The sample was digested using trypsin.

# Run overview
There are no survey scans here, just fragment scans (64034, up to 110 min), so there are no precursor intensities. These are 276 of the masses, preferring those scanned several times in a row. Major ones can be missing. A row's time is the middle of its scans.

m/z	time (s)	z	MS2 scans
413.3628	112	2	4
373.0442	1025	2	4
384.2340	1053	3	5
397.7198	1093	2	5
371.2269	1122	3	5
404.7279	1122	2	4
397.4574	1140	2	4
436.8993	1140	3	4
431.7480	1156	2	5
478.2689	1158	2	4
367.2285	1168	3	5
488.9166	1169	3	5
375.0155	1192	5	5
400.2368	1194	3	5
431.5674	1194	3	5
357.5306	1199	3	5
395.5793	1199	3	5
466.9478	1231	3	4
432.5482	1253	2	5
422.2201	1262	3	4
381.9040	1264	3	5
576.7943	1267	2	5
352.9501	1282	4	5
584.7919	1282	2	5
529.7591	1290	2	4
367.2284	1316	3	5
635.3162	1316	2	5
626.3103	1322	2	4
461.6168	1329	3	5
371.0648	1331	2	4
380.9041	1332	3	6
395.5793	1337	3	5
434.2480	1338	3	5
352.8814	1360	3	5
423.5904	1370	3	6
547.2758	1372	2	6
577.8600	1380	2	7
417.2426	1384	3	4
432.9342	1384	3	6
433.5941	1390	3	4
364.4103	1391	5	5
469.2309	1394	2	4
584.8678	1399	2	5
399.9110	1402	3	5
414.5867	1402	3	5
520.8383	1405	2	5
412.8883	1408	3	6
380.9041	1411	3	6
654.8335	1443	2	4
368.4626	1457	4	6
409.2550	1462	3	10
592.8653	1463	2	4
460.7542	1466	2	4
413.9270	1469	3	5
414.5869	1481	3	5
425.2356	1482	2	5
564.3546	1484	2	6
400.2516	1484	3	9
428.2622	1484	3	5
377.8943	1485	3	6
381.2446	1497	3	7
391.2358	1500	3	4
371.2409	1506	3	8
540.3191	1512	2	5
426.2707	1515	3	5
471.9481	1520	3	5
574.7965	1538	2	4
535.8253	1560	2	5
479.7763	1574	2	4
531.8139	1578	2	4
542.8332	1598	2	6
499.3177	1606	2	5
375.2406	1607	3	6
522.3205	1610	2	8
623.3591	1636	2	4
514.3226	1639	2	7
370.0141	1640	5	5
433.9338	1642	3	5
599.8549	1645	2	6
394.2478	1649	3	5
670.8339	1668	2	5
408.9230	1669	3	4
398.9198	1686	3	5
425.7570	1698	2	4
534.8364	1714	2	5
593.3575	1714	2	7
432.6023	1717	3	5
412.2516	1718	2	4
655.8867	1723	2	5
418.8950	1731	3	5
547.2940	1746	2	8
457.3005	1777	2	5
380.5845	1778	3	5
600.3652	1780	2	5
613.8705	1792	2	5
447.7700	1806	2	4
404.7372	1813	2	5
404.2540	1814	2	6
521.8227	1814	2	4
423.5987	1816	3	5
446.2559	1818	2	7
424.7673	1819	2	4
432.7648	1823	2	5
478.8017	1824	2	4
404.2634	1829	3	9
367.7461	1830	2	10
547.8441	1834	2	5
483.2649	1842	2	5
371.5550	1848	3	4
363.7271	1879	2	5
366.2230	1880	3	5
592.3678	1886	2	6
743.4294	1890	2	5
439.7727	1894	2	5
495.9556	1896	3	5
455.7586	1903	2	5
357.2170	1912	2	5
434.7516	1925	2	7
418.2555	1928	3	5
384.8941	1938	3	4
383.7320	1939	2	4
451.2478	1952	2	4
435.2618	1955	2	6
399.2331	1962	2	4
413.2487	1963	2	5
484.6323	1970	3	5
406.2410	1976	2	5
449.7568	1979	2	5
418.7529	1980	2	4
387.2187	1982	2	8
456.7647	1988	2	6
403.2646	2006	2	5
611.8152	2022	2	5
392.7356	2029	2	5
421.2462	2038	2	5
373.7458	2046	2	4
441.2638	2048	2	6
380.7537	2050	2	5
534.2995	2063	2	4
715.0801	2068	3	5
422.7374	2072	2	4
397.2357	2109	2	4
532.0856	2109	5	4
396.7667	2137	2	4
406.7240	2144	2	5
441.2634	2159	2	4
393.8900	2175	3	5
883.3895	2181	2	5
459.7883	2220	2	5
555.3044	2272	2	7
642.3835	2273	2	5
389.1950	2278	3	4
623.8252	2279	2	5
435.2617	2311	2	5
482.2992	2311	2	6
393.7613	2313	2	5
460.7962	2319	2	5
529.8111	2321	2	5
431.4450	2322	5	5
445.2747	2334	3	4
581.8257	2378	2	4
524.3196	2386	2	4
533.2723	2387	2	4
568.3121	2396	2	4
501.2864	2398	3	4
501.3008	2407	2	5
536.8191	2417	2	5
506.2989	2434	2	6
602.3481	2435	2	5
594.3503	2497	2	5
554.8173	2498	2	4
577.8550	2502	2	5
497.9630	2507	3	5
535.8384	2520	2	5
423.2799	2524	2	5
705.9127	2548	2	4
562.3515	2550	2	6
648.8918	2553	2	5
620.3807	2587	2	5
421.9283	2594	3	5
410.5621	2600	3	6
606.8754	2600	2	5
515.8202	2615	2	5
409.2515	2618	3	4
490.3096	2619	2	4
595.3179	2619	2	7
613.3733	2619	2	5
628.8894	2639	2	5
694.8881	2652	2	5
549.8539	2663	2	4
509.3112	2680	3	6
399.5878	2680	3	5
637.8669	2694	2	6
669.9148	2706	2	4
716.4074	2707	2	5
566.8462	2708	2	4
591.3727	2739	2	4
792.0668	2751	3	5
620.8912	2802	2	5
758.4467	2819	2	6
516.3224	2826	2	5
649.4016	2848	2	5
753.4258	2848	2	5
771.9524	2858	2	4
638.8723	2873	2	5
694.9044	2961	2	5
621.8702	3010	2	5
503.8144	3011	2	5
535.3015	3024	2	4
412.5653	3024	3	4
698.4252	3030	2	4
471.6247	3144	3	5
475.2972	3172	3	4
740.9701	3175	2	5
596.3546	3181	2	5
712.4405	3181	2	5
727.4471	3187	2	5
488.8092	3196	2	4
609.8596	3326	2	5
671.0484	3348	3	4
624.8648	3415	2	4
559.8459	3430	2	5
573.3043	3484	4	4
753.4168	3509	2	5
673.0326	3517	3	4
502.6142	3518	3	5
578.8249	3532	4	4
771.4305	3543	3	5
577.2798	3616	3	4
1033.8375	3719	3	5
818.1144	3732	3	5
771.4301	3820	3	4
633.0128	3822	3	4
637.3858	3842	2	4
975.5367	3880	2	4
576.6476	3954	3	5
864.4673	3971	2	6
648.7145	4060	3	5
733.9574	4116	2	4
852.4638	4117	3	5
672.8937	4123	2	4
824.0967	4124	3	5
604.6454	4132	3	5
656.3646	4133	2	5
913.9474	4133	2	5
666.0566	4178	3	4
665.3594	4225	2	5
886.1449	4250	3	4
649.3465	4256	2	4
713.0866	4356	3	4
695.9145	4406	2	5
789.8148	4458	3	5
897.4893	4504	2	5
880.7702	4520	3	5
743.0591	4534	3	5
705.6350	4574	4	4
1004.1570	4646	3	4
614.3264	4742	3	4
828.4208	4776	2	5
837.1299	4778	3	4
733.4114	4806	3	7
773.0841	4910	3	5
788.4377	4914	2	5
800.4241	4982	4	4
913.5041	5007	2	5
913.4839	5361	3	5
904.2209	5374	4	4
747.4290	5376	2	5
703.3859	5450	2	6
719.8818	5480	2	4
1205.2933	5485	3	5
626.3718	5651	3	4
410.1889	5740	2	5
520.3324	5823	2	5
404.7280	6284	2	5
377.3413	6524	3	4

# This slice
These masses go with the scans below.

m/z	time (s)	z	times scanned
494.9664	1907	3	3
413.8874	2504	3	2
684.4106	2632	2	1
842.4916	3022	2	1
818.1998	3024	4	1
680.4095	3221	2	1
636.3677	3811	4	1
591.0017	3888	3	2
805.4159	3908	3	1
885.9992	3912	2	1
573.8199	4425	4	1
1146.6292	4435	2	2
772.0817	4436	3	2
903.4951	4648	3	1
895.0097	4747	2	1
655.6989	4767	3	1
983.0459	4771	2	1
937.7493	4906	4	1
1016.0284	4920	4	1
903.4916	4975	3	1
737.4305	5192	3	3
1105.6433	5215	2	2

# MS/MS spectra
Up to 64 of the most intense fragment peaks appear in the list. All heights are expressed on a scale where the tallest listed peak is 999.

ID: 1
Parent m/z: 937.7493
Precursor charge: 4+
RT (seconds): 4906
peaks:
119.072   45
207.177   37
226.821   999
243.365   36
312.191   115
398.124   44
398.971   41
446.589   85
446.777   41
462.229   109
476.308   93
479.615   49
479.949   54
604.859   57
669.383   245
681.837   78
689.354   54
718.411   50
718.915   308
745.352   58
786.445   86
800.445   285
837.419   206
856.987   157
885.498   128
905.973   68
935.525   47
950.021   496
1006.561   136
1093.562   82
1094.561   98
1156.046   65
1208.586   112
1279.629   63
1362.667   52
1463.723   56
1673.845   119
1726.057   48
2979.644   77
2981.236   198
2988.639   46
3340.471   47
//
Best hit: (tmtpro)-DVK(tmtpro)EQEVYLGEIPLM(ox)TANGSFIINGTER (probable, 90%)
Explained peaks:
462.229 y_4
476.308 b_3^2
604.859 b_5^2
669.383 b_6^2
681.837 y_13-NH3^2
689.354 y_6
718.915 b_7^2
800.445 b_8^2
856.987 b_9^2
885.498 b_10^2
950.021 b_11^2
1006.561 b_12^2
1093.562 y_10
1094.561 y_10 iso1
1362.667 y_13-NH3

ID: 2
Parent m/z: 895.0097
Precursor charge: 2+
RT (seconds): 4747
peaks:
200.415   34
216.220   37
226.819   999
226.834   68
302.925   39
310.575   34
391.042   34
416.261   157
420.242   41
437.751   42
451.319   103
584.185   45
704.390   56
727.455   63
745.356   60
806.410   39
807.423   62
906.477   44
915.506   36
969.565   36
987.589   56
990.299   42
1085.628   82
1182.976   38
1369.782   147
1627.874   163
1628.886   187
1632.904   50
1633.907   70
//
Best hit: (tmtpro)-DGQVGLLVATDLAGR (probable, 90%)
Explained peaks:
416.261 y_4
420.242 b_1
704.390 b_4
969.565 b_7-H2O
987.589 b_7
1085.628 y_11
1369.782 y_14

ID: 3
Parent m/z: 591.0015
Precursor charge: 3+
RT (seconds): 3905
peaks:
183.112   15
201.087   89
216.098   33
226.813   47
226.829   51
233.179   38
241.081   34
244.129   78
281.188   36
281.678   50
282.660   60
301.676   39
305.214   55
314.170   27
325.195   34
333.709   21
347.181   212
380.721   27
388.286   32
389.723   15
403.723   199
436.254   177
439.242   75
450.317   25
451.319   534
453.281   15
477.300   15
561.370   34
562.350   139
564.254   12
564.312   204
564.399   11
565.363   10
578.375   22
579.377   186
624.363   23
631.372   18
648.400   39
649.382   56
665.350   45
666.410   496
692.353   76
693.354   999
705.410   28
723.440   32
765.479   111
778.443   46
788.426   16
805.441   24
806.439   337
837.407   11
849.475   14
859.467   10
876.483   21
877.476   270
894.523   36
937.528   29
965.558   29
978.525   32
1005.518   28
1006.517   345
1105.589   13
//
Best hit: (tmtpro)-MQELAQ(deam)VSQK(tmtpro) (confident, 99%)
Explained peaks:
201.087 int AQ(deam)
216.098 int SQ
281.678 y_2-NH3^2
305.214 tag ion
314.170 int ELA
325.195 y_3-NH3^2
333.709 y_3^2
436.254 b_1
451.319 y_1
561.370 y_2-H2O
562.350 y_2-NH3
564.312 b_2
579.377 y_2
648.400 y_3-H2O
649.382 y_3-NH3
666.410 y_3
693.354 b_3
765.479 y_4
778.443 a_4
788.426 b_4-H2O
806.439 b_4
849.475 a_5
859.467 b_5-H2O
877.476 b_5
894.523 y_5
965.558 y_6
978.525 a_6
1006.517 b_6
1105.589 b_7

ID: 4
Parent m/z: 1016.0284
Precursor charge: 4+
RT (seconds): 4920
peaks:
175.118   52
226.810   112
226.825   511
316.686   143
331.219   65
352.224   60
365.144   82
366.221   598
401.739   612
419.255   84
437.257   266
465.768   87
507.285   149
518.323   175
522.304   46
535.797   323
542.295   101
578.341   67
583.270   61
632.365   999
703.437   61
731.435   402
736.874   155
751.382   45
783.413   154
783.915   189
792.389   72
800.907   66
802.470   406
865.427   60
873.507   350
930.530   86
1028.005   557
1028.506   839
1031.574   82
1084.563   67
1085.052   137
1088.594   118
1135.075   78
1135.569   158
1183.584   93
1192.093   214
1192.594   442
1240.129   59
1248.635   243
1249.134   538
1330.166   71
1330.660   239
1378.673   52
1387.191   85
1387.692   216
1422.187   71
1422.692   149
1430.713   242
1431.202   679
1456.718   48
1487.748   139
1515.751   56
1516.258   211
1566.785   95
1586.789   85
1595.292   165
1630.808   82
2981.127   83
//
Best hit: (tmtpro)-GGVNVAAGTGISNYINTIPVEEQPEYPGNLELERR (confident, 99%)
Explained peaks:
175.118 y_1
331.219 y_2
365.144 int SNY
419.255 b_2
518.323 b_3
542.295 y_9^2
583.270 int PVEEQ
632.365 b_4
703.437 a_5
731.435 b_5
736.874 y_12^2
792.389 y_13-NH3^2
800.907 y_13^2
802.470 b_6
865.427 y_14^2
873.507 b_7
930.530 b_8
1028.005 y_17^2
1028.506 y_17^2 iso1
1031.574 b_9
1088.594 b_10
1135.075 y_19^2
1135.569 y_19^2 iso1
1183.584 y_20-NH3^2
1192.093 y_20^2
1192.594 y_20^2 iso1
1240.129 y_21-NH3^2
1248.635 y_21^2
1249.134 y_21^2 iso1
1330.166 y_22^2
1378.673 y_23-NH3^2
1387.191 y_23^2
1387.692 y_23^2 iso1
1422.187 y_24-NH3^2
1422.692 y_24-NH3^2 iso1
1430.713 y_24^2
1515.751 y_26^2

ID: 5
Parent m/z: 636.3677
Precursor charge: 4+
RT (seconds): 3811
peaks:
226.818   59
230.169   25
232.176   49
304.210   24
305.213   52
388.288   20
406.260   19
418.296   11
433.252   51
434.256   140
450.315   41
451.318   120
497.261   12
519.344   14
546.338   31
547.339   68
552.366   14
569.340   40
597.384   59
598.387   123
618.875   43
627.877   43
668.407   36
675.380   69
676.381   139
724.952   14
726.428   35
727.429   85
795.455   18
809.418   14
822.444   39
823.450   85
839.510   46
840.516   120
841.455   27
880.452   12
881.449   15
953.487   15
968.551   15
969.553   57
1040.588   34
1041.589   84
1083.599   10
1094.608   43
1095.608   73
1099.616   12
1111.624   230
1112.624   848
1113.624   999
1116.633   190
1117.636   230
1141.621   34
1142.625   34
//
Best hit: (tmtpro)-IDGN(deam)K(tmtpro)VVLTPNDDTK(tmtpro) (probable, 85%)
Explained peaks:
305.213 tag ion
418.296 b_1
451.318 y_1
497.261 y_6^2
552.366 y_2
569.340 b_5^2
618.875 b_6^2
668.407 b_7^2
724.952 b_8^2
968.551 y_12-NH3^2

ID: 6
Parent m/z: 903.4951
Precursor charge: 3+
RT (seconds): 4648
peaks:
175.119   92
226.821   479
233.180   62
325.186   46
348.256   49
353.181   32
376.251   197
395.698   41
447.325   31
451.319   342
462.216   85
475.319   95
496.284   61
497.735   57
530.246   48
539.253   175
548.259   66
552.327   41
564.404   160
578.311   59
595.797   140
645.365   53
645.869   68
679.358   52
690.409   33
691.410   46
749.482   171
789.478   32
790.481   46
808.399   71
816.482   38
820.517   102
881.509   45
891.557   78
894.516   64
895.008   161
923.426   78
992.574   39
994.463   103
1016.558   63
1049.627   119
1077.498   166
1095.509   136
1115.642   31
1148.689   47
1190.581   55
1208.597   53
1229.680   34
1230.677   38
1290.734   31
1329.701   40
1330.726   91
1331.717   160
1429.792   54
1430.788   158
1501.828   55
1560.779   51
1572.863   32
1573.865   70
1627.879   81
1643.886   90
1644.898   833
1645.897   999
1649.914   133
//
Best hit: (tmtpro)-SGETEDATIAD(-h2o)LAVGTAAGQIK(tmtpro) (likely, 75%); (tmtpro)-SGETEDAT(-h2o)IADLAVGTAAGQIK(tmtpro) (unlikely, 5%)
Explained peaks (first sequence):
353.181 int AD(-h2o)LA
451.319 y_1
564.404 y_2
578.311 b_3
679.358 b_4
749.482 y_4
808.399 b_5
820.517 y_5
891.557 y_6
923.426 b_6
994.463 b_7
1049.627 y_8
1077.498 b_8-H2O
1095.509 b_8
1148.689 y_9
1190.581 b_9-H2O
1208.597 b_9
1560.779 b_13

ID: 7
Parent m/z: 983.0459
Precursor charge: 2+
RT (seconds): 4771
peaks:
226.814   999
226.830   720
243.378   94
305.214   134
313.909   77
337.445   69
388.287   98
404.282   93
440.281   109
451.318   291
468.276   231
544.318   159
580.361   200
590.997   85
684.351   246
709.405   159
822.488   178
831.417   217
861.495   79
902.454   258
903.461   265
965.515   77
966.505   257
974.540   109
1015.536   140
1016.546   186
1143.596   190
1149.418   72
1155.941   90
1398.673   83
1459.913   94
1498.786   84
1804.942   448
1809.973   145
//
Best hit: (tmtpro)-YSEFALQLEEK(tmtpro) (confident, 99%)
Explained peaks:
305.214 tag ion
440.281 a_1
451.318 y_1
468.276 b_1
580.361 y_2
684.351 b_3
709.405 y_3
822.488 y_4
831.417 b_4
902.454 b_5
903.461 b_5 iso1
1015.536 b_6
1143.596 b_7

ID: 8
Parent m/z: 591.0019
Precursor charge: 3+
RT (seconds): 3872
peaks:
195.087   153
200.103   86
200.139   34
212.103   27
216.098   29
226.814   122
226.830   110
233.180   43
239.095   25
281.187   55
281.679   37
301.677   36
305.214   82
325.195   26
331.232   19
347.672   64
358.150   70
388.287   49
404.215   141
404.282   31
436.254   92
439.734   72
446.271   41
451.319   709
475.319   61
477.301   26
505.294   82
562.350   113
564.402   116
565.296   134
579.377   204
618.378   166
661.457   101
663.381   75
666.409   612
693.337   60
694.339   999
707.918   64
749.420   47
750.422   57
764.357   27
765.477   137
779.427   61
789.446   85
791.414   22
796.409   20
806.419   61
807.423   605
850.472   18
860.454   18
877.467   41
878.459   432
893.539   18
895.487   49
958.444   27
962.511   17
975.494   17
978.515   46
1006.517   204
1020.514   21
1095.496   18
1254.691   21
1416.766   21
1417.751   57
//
Same precursor as scan 3. A modification may sit on another residue here, which would move the fragments between the two sites. Shared peaks include that scan's b_1, b_6, y_1, y_2, y_3 and y_4.
Best hit: (tmtpro)-MQ(deam)ELAQVSQK(tmtpro) (confident, 99%)
Explained peaks:
200.103 int AQ
216.098 int SQ
281.679 y_2-NH3^2
305.214 tag ion
325.195 y_3-NH3^2
436.254 b_1
451.319 y_1
562.350 y_2-NH3
565.296 b_2
579.377 y_2
666.409 y_3
694.339 b_3
765.477 y_4
779.427 a_4
807.423 b_4
860.454 b_5-H2O
878.459 b_5
893.539 y_5
1006.517 b_6

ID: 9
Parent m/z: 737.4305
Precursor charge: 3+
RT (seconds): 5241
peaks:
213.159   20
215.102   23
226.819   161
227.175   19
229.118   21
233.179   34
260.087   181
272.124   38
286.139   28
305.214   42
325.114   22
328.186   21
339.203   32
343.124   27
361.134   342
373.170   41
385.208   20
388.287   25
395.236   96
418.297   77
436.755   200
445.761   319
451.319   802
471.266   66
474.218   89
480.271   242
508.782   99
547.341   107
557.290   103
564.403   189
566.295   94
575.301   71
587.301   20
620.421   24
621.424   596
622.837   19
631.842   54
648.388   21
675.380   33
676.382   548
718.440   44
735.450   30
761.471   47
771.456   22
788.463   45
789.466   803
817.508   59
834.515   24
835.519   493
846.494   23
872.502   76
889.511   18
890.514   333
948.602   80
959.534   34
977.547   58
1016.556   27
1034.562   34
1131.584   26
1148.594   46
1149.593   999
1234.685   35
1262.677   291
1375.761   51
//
Best hit: (tmtpro)-LEEITSGDLIVDGLK(tmtpro) (confident, 99%)
Explained peaks:
213.159 int IV
215.102 int VD
227.175 int LI
229.118 int DL
260.087 int SGD
272.124 int VDG
286.139 int GDL
305.214 tag ion
328.186 int IVD
361.134 int TSGD
373.170 int SGDL
385.208 int IVDG
418.297 b_1
451.319 y_1
547.341 b_2
564.403 y_2
621.424 y_3
648.388 a_3
676.382 b_3
718.440 y_4-H2O
761.471 a_4
771.456 b_4-H2O
789.466 b_4
817.508 y_5-H2O
835.519 y_5
872.502 b_5-H2O
890.514 b_5
948.602 y_6
959.534 b_6-H2O
977.547 b_6
1016.556 b_7-H2O
1034.562 b_7
1131.584 b_8-H2O
1149.593 b_8
1234.685 a_9
1262.677 b_9
1375.761 b_10

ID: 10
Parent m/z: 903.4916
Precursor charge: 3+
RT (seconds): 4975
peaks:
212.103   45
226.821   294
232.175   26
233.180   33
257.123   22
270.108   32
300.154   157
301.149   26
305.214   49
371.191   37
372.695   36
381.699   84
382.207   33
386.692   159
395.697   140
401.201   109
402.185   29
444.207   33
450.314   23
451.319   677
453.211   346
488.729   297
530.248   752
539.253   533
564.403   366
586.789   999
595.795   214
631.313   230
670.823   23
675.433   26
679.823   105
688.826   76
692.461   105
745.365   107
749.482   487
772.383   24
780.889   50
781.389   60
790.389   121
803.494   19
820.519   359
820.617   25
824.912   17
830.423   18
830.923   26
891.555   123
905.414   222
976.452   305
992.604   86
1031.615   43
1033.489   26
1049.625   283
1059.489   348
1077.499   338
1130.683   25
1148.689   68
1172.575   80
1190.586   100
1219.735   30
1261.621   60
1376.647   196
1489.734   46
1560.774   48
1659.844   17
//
Best hit: (tmtpro)-SGET(-h2o)EDATIADLAVGTAAGQIK(tmtpro) (unlikely, 35%); (tmtpro)-S(-h2o)GETEDATIADLAVGTAAGQIK(tmtpro) (unlikely, 25%); (tmtpro)-SGE(-h2o)TEDATIADLAVGTAAGQIK(tmtpro) (unlikely, 15%); (tmtpro)-SGETE(-h2o)DATIADLAVGTAAGQIK(tmtpro) (unlikely, 15%)
Explained peaks (first sequence):
257.123 int AGQ
270.108 int GET(-h2o)
300.154 int IAD
301.149 int GTAA
305.214 tag ion
371.191 int ADLA
401.201 int DATI
451.319 y_1
564.403 y_2
675.433 y_3-NH3
692.461 y_3
749.482 y_4
772.383 b_5-H2O
790.389 b_5
803.494 y_5-NH3
820.519 y_5
891.555 y_6
905.414 b_6
976.452 b_7
992.604 y_7
1031.615 y_8-H2O
1049.625 y_8
1059.489 b_8-H2O
1077.499 b_8
1130.683 y_9-H2O
1148.689 y_9
1172.575 b_9-H2O
1190.586 b_9
1219.735 y_10
1261.621 b_10
1376.647 b_11
1489.734 b_12
1560.774 b_13
1659.844 b_14

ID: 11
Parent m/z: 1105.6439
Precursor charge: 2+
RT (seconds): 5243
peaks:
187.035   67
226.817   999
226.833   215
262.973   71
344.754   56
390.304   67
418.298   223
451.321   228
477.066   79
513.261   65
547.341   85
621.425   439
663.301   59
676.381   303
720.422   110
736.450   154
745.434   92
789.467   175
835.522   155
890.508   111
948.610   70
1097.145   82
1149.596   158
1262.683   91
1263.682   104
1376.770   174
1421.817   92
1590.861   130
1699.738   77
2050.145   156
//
The same neutral mass as scan 9, at another charge and at about the same time. Shared peaks include scan 9's b_4, b_5, b_8, b_9, y_1, y_3, y_5 and y_6.
Best hit: (tmtpro)-LEEITSGDLIVDGLK(tmtpro) (confident, 99%)
Explained peaks:
390.304 a_1
418.298 b_1
451.321 y_1
547.341 b_2
621.425 y_3
676.381 b_3
736.450 y_4
789.467 b_4
835.522 y_5
890.508 b_5
948.610 y_6
1149.596 b_8
1262.683 b_9
1263.682 b_9 iso1
1421.817 y_11

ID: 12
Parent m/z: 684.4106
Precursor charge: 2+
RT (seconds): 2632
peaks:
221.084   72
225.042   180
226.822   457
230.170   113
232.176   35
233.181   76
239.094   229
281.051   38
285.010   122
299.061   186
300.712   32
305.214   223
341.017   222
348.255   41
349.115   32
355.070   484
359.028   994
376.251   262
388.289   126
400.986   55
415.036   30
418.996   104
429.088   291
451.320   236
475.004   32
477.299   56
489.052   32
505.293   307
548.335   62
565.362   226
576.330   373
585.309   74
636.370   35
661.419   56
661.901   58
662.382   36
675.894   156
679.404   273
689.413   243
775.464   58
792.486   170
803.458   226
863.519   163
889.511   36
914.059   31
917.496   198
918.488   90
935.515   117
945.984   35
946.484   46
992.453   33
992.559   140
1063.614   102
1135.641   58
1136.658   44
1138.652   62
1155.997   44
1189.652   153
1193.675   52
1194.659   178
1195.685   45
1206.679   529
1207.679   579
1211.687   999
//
Best hit: (tmtpro)-AEALNNK(tmtpro) (confident, 99%)
Explained peaks:
305.214 tag ion
348.255 a_1
376.251 b_1
451.320 y_1
477.299 a_2
505.293 b_2
548.335 a_3
565.362 y_2
576.330 b_3
661.419 a_4
662.382 y_3-NH3
675.894 precursor-NH3^2
679.404 y_3
689.413 b_4
775.464 y_4-NH3
792.486 y_4
803.458 b_5
863.519 y_5
889.511 a_6
917.496 b_6
992.559 y_6

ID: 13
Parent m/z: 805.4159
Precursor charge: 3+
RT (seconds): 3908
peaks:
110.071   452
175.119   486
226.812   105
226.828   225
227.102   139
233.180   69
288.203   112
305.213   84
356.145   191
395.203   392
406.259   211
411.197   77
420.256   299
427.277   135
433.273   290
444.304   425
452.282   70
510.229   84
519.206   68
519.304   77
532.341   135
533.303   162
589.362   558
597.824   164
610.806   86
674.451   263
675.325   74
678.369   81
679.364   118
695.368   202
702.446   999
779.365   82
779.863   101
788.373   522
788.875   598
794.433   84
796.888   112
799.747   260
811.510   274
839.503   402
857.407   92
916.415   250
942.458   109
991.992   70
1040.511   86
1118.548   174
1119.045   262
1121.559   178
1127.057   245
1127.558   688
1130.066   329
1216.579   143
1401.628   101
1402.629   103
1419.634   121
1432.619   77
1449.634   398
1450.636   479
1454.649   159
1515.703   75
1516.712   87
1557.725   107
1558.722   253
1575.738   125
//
Best hit: (tmtpro)-QVGLHPEEYSFYTDLRR (confident, 99%)
Explained peaks:
110.071 imm H
175.119 y_1
227.102 int PE
305.213 tag ion
356.145 int PEE
420.256 b_5^2
427.277 y_3-NH3
433.273 b_1
444.304 y_3
519.206 int PEEY
532.341 b_2
533.303 b_7^2
589.362 b_3
597.824 b_8^2
610.806 y_9^2
674.451 a_4
675.325 y_10^2
702.446 b_4
779.365 y_12-H2O^2
779.863 y_12-NH3^2
788.373 y_12^2
788.875 y_12^2 iso1
799.747 precursor-NH3^3
811.510 a_5
839.503 b_5
1040.511 y_8-NH3
1557.725 y_12-H2O
1558.722 y_12-NH3
1575.738 y_12

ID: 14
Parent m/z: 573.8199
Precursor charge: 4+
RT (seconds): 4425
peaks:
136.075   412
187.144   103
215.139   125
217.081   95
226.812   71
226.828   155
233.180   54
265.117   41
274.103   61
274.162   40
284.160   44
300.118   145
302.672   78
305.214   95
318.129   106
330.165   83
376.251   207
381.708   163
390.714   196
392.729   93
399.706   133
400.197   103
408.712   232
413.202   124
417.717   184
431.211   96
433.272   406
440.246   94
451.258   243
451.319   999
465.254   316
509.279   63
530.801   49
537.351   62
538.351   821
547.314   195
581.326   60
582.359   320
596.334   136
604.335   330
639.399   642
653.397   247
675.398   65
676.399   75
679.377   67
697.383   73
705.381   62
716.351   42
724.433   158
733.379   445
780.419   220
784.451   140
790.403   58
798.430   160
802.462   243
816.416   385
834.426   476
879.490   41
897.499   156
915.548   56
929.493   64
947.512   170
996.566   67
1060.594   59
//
Best hit: (tmtpro)-AGNGETILTSELYTSK(tmtpro) (confident, 99%)
Explained peaks:
136.075 imm Y
187.144 int TI-CO
215.139 int TI
217.081 int SE
265.117 int YT
300.118 int TSE-H2O
305.214 tag ion
318.129 int TSE
330.165 int SEL
376.251 b_1
392.729 y_4-H2O^2
431.211 int LTSE
433.272 b_2
451.319 y_1
538.351 y_2
547.314 b_3
604.335 b_4
639.399 y_3
705.381 a_5
716.351 b_5-NH3
733.379 b_5
784.451 y_4-H2O
802.462 y_4
816.416 b_6-H2O
834.426 b_6
915.548 y_5
929.493 b_7-H2O
947.512 b_7
1060.594 b_8

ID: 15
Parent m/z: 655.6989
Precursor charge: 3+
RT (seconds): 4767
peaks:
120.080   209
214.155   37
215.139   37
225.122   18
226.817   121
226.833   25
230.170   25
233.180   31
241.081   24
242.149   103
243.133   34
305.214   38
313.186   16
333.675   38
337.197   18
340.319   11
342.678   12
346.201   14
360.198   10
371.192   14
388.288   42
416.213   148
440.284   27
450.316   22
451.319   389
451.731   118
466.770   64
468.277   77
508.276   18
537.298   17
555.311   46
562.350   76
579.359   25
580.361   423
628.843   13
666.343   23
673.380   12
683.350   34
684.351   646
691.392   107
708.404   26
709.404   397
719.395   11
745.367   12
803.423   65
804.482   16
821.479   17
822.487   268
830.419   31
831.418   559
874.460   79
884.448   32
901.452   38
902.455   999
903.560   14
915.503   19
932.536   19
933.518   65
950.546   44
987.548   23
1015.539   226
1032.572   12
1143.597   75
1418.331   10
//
Same neutral mass as scan 7, at another charge and at about the same time. Shared peaks include that scan's b_4, b_5, b_6, b_7, y_1, y_2, y_3 and y_4.
Best hit: (tmtpro)-YSEFALQLEEK(tmtpro) (confident, 99%)
Explained peaks:
120.080 imm F
214.155 int LQ-CO
215.139 int LE-CO
225.122 int LE-H2O
242.149 int LQ
243.133 int LE
305.214 tag ion
313.186 int ALQ
346.201 y_3-H2O^2
371.192 int QLE
440.284 a_1
451.319 y_1
466.770 y_5-H2O^2
468.277 b_1
537.298 b_2-H2O
555.311 b_2
562.350 y_2-H2O
580.361 y_2
666.343 b_3-H2O
684.351 b_3
691.392 y_3-H2O
709.404 y_3
803.423 a_4
804.482 y_4-H2O
822.487 y_4
831.418 b_4
874.460 a_5
884.448 b_5-H2O
902.455 b_5
932.536 y_5-H2O
933.518 y_5-NH3
950.546 y_5
987.548 a_6
1015.539 b_6
1143.597 b_7

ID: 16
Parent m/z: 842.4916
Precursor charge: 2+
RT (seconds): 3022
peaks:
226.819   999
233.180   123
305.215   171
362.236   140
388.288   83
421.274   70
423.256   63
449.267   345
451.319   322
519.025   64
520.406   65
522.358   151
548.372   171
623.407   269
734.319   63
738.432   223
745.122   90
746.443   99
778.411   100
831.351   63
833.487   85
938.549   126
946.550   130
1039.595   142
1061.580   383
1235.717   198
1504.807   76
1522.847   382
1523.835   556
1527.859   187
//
Best hit: (tmtpro)-GSPVTTVDTAK(tmtpro) (confident, 99%)
Explained peaks:
305.215 tag ion
362.236 b_1
421.274 a_2
449.267 b_2
451.319 y_1
522.358 y_2
623.407 y_3
738.432 y_4
746.443 b_5
833.487 precursor-H2O^2
938.549 y_6
946.550 b_7
1039.595 y_7
1061.580 b_8
1235.717 y_9

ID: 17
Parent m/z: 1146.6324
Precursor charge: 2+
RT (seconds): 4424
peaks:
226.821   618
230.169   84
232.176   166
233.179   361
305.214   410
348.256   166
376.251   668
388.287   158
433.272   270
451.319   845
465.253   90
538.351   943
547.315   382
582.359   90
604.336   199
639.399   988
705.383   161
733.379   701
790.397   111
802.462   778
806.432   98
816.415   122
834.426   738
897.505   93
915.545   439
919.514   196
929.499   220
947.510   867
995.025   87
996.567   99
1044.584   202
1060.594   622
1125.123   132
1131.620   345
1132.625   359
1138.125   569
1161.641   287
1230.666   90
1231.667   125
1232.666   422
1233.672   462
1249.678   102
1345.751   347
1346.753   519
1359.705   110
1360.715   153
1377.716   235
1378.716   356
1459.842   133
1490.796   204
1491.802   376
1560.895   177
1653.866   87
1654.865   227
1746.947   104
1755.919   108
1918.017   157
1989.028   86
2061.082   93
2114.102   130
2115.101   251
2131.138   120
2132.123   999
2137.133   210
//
Same neutral mass as scan 14, in a different charge state and at about the same time. Shared peaks include scan 14's b_6, b_7, b_8, y_1, y_2, y_3, y_4 and y_5.
Best hit: (tmtpro)-AGNGETILTSELYTSK(tmtpro) (confident, 99%)
Explained peaks:
305.214 tag ion
348.256 a_1
376.251 b_1
433.272 b_2
451.319 y_1
538.351 y_2
547.315 b_3
604.336 b_4
639.399 y_3
705.383 a_5
733.379 b_5
802.462 y_4
806.432 a_6
816.415 b_6-H2O
834.426 b_6
915.545 y_5
919.514 a_7
929.499 b_7-H2O
947.510 b_7
1044.584 y_6
1060.594 b_8
1131.620 y_7
1132.625 y_7 iso1
1138.125 precursor-NH3^2
1161.641 b_9
1230.666 b_10-H2O
1231.667 b_10-H2O iso1
1232.666 y_8
1233.672 y_8 iso1
1345.751 y_9
1346.753 y_9 iso1
1359.705 b_11-H2O
1360.715 b_11-H2O iso1
1377.716 b_11
1378.716 b_11 iso1
1490.796 b_12
1653.866 b_13

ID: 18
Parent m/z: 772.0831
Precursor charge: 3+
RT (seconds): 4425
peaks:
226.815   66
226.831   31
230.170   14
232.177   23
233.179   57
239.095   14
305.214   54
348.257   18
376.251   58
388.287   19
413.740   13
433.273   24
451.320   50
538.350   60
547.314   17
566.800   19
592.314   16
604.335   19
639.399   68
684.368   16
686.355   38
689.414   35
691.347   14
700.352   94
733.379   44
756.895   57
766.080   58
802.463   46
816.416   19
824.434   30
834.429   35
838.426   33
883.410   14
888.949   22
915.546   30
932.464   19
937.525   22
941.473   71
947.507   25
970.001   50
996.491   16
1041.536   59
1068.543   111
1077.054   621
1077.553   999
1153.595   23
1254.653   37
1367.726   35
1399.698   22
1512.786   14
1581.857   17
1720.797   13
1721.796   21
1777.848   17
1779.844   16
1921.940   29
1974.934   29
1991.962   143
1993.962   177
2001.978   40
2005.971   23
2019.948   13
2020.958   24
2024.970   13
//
Compared with scan 14, this peptide measures about 21.98 Da heavier. Recurring here: scan 14's b_5, b_6, b_7, y_1, y_2, y_3, y_4 and y_5.
Best hit: (tmtpro)-AGNGETILTSELYTSK(tmtpro) + a sodium ion in place of a proton (+21.982 Da) (site open) (probable, 90%)
Explained peaks:
305.214 tag ion
348.257 a_1
376.251 b_1
433.273 b_2
451.320 y_1
538.350 y_2
547.314 b_3
604.335 b_4
639.399 y_3
684.368 y_9^2
733.379 b_5
766.080 precursor-H2O^3
802.463 y_4
816.416 b_6-H2O
834.429 b_6
915.546 y_5
947.507 b_7
970.001 y_15^2
1153.595 y_7
1254.653 y_8
1367.726 y_9
1399.698 b_11
1512.786 b_12
1581.857 y_11

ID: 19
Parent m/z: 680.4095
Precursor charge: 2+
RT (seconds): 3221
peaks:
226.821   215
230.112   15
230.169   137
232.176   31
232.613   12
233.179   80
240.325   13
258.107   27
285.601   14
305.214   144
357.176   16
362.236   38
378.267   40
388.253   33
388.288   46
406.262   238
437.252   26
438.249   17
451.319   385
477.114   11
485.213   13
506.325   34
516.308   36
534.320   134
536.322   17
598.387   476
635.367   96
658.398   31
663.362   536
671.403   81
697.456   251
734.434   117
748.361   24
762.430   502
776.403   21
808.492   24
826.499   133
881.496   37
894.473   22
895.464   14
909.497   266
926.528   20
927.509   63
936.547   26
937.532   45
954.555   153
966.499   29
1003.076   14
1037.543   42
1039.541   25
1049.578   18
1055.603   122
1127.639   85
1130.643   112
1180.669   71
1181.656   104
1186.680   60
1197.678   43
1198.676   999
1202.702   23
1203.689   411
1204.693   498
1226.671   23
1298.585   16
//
Best hit: no peptide assigned

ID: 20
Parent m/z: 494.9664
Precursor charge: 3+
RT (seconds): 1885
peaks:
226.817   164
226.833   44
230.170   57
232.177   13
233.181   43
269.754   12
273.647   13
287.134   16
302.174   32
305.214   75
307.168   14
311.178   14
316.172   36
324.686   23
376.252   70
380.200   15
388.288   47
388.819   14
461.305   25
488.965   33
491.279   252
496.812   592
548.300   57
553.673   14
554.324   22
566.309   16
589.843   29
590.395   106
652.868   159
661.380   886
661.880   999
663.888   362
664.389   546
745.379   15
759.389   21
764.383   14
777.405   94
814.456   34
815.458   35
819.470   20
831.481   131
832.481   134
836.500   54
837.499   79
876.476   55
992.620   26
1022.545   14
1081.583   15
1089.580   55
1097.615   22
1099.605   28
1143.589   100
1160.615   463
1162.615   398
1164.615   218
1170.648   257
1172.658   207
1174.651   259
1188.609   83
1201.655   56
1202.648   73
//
Best hit: (tmtpro)-ADGTQVK(tmtpro)R (probable, 95%)
Explained peaks:
305.214 tag ion
376.252 b_1
488.965 precursor-H2O^3
491.279 b_2
496.812 y_6^2
548.300 b_3
554.324 y_7^2
590.395 y_2-NH3
759.389 b_5-H2O
777.405 b_5
876.476 b_6
992.620 y_6

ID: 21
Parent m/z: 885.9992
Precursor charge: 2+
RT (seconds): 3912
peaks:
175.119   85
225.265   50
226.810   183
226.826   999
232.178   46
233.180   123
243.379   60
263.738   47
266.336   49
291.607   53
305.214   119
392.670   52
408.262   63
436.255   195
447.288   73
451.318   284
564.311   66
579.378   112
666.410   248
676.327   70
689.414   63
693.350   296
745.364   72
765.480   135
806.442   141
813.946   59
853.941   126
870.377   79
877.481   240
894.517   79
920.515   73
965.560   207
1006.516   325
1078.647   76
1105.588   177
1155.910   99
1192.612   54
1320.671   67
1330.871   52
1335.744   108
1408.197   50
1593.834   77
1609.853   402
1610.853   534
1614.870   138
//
Same neutral mass as scan 8, at another charge. A modification may sit on another residue here, which would move the fragments between the two sites. The peaks in common include that scan's b_1, b_6, y_1, y_2, y_3 and y_4.
Best hit: (tmtpro)-MQELAQ(deam)VSQK(tmtpro) (confident, 99%)
Explained peaks:
305.214 tag ion
408.262 a_1
436.255 b_1
451.318 y_1
564.311 b_2
579.378 y_2
666.410 y_3
676.327 b_3-NH3
693.350 b_3
765.480 y_4
806.442 b_4
877.481 b_5
894.517 y_5
965.560 y_6
1006.516 b_6
1078.647 y_7
1105.588 b_7
1192.612 b_8
1320.671 b_9
1335.744 y_9

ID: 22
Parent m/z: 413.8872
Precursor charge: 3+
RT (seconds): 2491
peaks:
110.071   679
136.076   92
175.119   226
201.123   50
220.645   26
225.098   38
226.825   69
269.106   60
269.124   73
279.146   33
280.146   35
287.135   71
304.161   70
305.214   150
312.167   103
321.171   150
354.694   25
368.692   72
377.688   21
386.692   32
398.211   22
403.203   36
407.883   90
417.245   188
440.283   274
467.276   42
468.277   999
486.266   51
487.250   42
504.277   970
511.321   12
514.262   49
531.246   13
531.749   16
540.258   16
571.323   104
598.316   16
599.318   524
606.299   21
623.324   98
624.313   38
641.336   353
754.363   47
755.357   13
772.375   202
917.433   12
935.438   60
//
Best hit: (tmtpro)-YMHSLER (confident, 99%)
Explained peaks:
110.071 imm H
136.076 imm Y
175.119 y_1
201.123 int SL
225.098 int HS
269.106 int MH
287.135 y_2-NH3
304.161 y_2
305.214 tag ion
312.167 y_5-H2O^2
321.171 y_5^2
368.692 b_3^2
377.688 y_6-H2O^2
386.692 y_6^2
403.203 b_4-H2O^2
407.883 precursor-H2O^3
417.245 y_3
440.283 a_1
468.277 b_1
486.266 y_4-H2O
487.250 y_4-NH3
504.277 y_4
571.323 a_2
599.318 b_2
623.324 y_5-H2O
624.313 y_5-NH3
641.336 y_5
754.363 y_6-H2O
755.357 y_6-NH3
772.375 y_6

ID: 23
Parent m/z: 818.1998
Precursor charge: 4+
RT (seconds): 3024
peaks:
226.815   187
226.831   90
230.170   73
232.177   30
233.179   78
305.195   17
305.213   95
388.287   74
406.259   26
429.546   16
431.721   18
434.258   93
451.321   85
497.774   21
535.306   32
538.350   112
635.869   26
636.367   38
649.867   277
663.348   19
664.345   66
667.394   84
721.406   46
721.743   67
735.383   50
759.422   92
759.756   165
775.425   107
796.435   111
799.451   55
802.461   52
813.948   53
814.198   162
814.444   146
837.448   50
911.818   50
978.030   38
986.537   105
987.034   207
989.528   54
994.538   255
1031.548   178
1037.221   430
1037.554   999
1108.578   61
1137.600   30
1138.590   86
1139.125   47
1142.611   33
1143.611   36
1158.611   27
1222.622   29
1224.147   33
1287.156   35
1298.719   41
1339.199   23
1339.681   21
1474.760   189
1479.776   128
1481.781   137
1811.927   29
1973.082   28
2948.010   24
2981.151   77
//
Best hit: (tmtpro)-ETEAMK(tmtpro)PYNGK(tmtpro)NPTEESK(tmtpro) (confident, 99%)
Explained peaks:
305.213 tag ion
406.259 a_1
434.258 b_1
451.321 y_1
497.774 y_6^2
535.306 b_2
538.350 y_2
649.867 b_6^2
664.345 b_3
667.394 y_3
721.406 b_11^3
721.743 b_11^3 iso1
735.383 b_4
759.422 b_12^3
759.756 b_12^3 iso1
796.435 y_4
799.451 y_9^2
813.948 precursor-NH3^4
814.198 precursor-NH3^4 iso1
814.444 precursor-NH3^4 iso2
978.030 y_12-NH3^2
986.537 y_12^2
987.034 y_12^2 iso1
994.538 y_6
1108.578 y_7
1298.719 b_6

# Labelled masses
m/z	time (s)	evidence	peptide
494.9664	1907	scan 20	(tmtpro)-ADGTQVK(tmtpro)R
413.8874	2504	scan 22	(tmtpro)-YMHSLER
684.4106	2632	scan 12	(tmtpro)-AEALNNK(tmtpro)
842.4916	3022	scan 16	(tmtpro)-GSPVTTVDTAK(tmtpro)
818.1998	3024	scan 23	(tmtpro)-ETEAMK(tmtpro)PYNGK(tmtpro)NPTEESK(tmtpro)
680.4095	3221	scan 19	unknown
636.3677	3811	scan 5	(tmtpro)-IDGN(deam)K(tmtpro)VVLTPNDDTK(tmtpro)
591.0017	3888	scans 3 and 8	(tmtpro)-MQELAQ(deam)VSQK(tmtpro)
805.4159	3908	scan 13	(tmtpro)-QVGLHPEEYSFYTDLRR
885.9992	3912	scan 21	(tmtpro)-MQELAQ(deam)VSQK(tmtpro)
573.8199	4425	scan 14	(tmtpro)-AGNGETILTSELYTSK(tmtpro)
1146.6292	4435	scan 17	(tmtpro)-AGNGETILTSELYTSK(tmtpro)
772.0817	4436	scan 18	(tmtpro)-AGNGETILTSELYTSK(tmtpro) plus a sodium ion in place of a proton (+21.982 Da), site not determined
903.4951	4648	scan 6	(tmtpro)-SGETEDATIAD(-h2o)LAVGTAAGQIK(tmtpro) (site uncertain)
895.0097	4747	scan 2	(tmtpro)-DGQVGLLVATDLAGR
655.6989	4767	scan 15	(tmtpro)-YSEFALQLEEK(tmtpro)
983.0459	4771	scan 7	(tmtpro)-YSEFALQLEEK(tmtpro)
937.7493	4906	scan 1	(tmtpro)-DVK(tmtpro)EQEVYLGEIPLM(ox)TANGSFIINGTER
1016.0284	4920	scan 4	(tmtpro)-GGVNVAAGTGISNYINTIPVEEQPEYPGNLELERR
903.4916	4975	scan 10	(tmtpro)-SGET(-h2o)EDATIADLAVGTAAGQIK(tmtpro) (site uncertain)
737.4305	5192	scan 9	(tmtpro)-LEEITSGDLIVDGLK(tmtpro)
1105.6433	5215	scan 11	(tmtpro)-LEEITSGDLIVDGLK(tmtpro)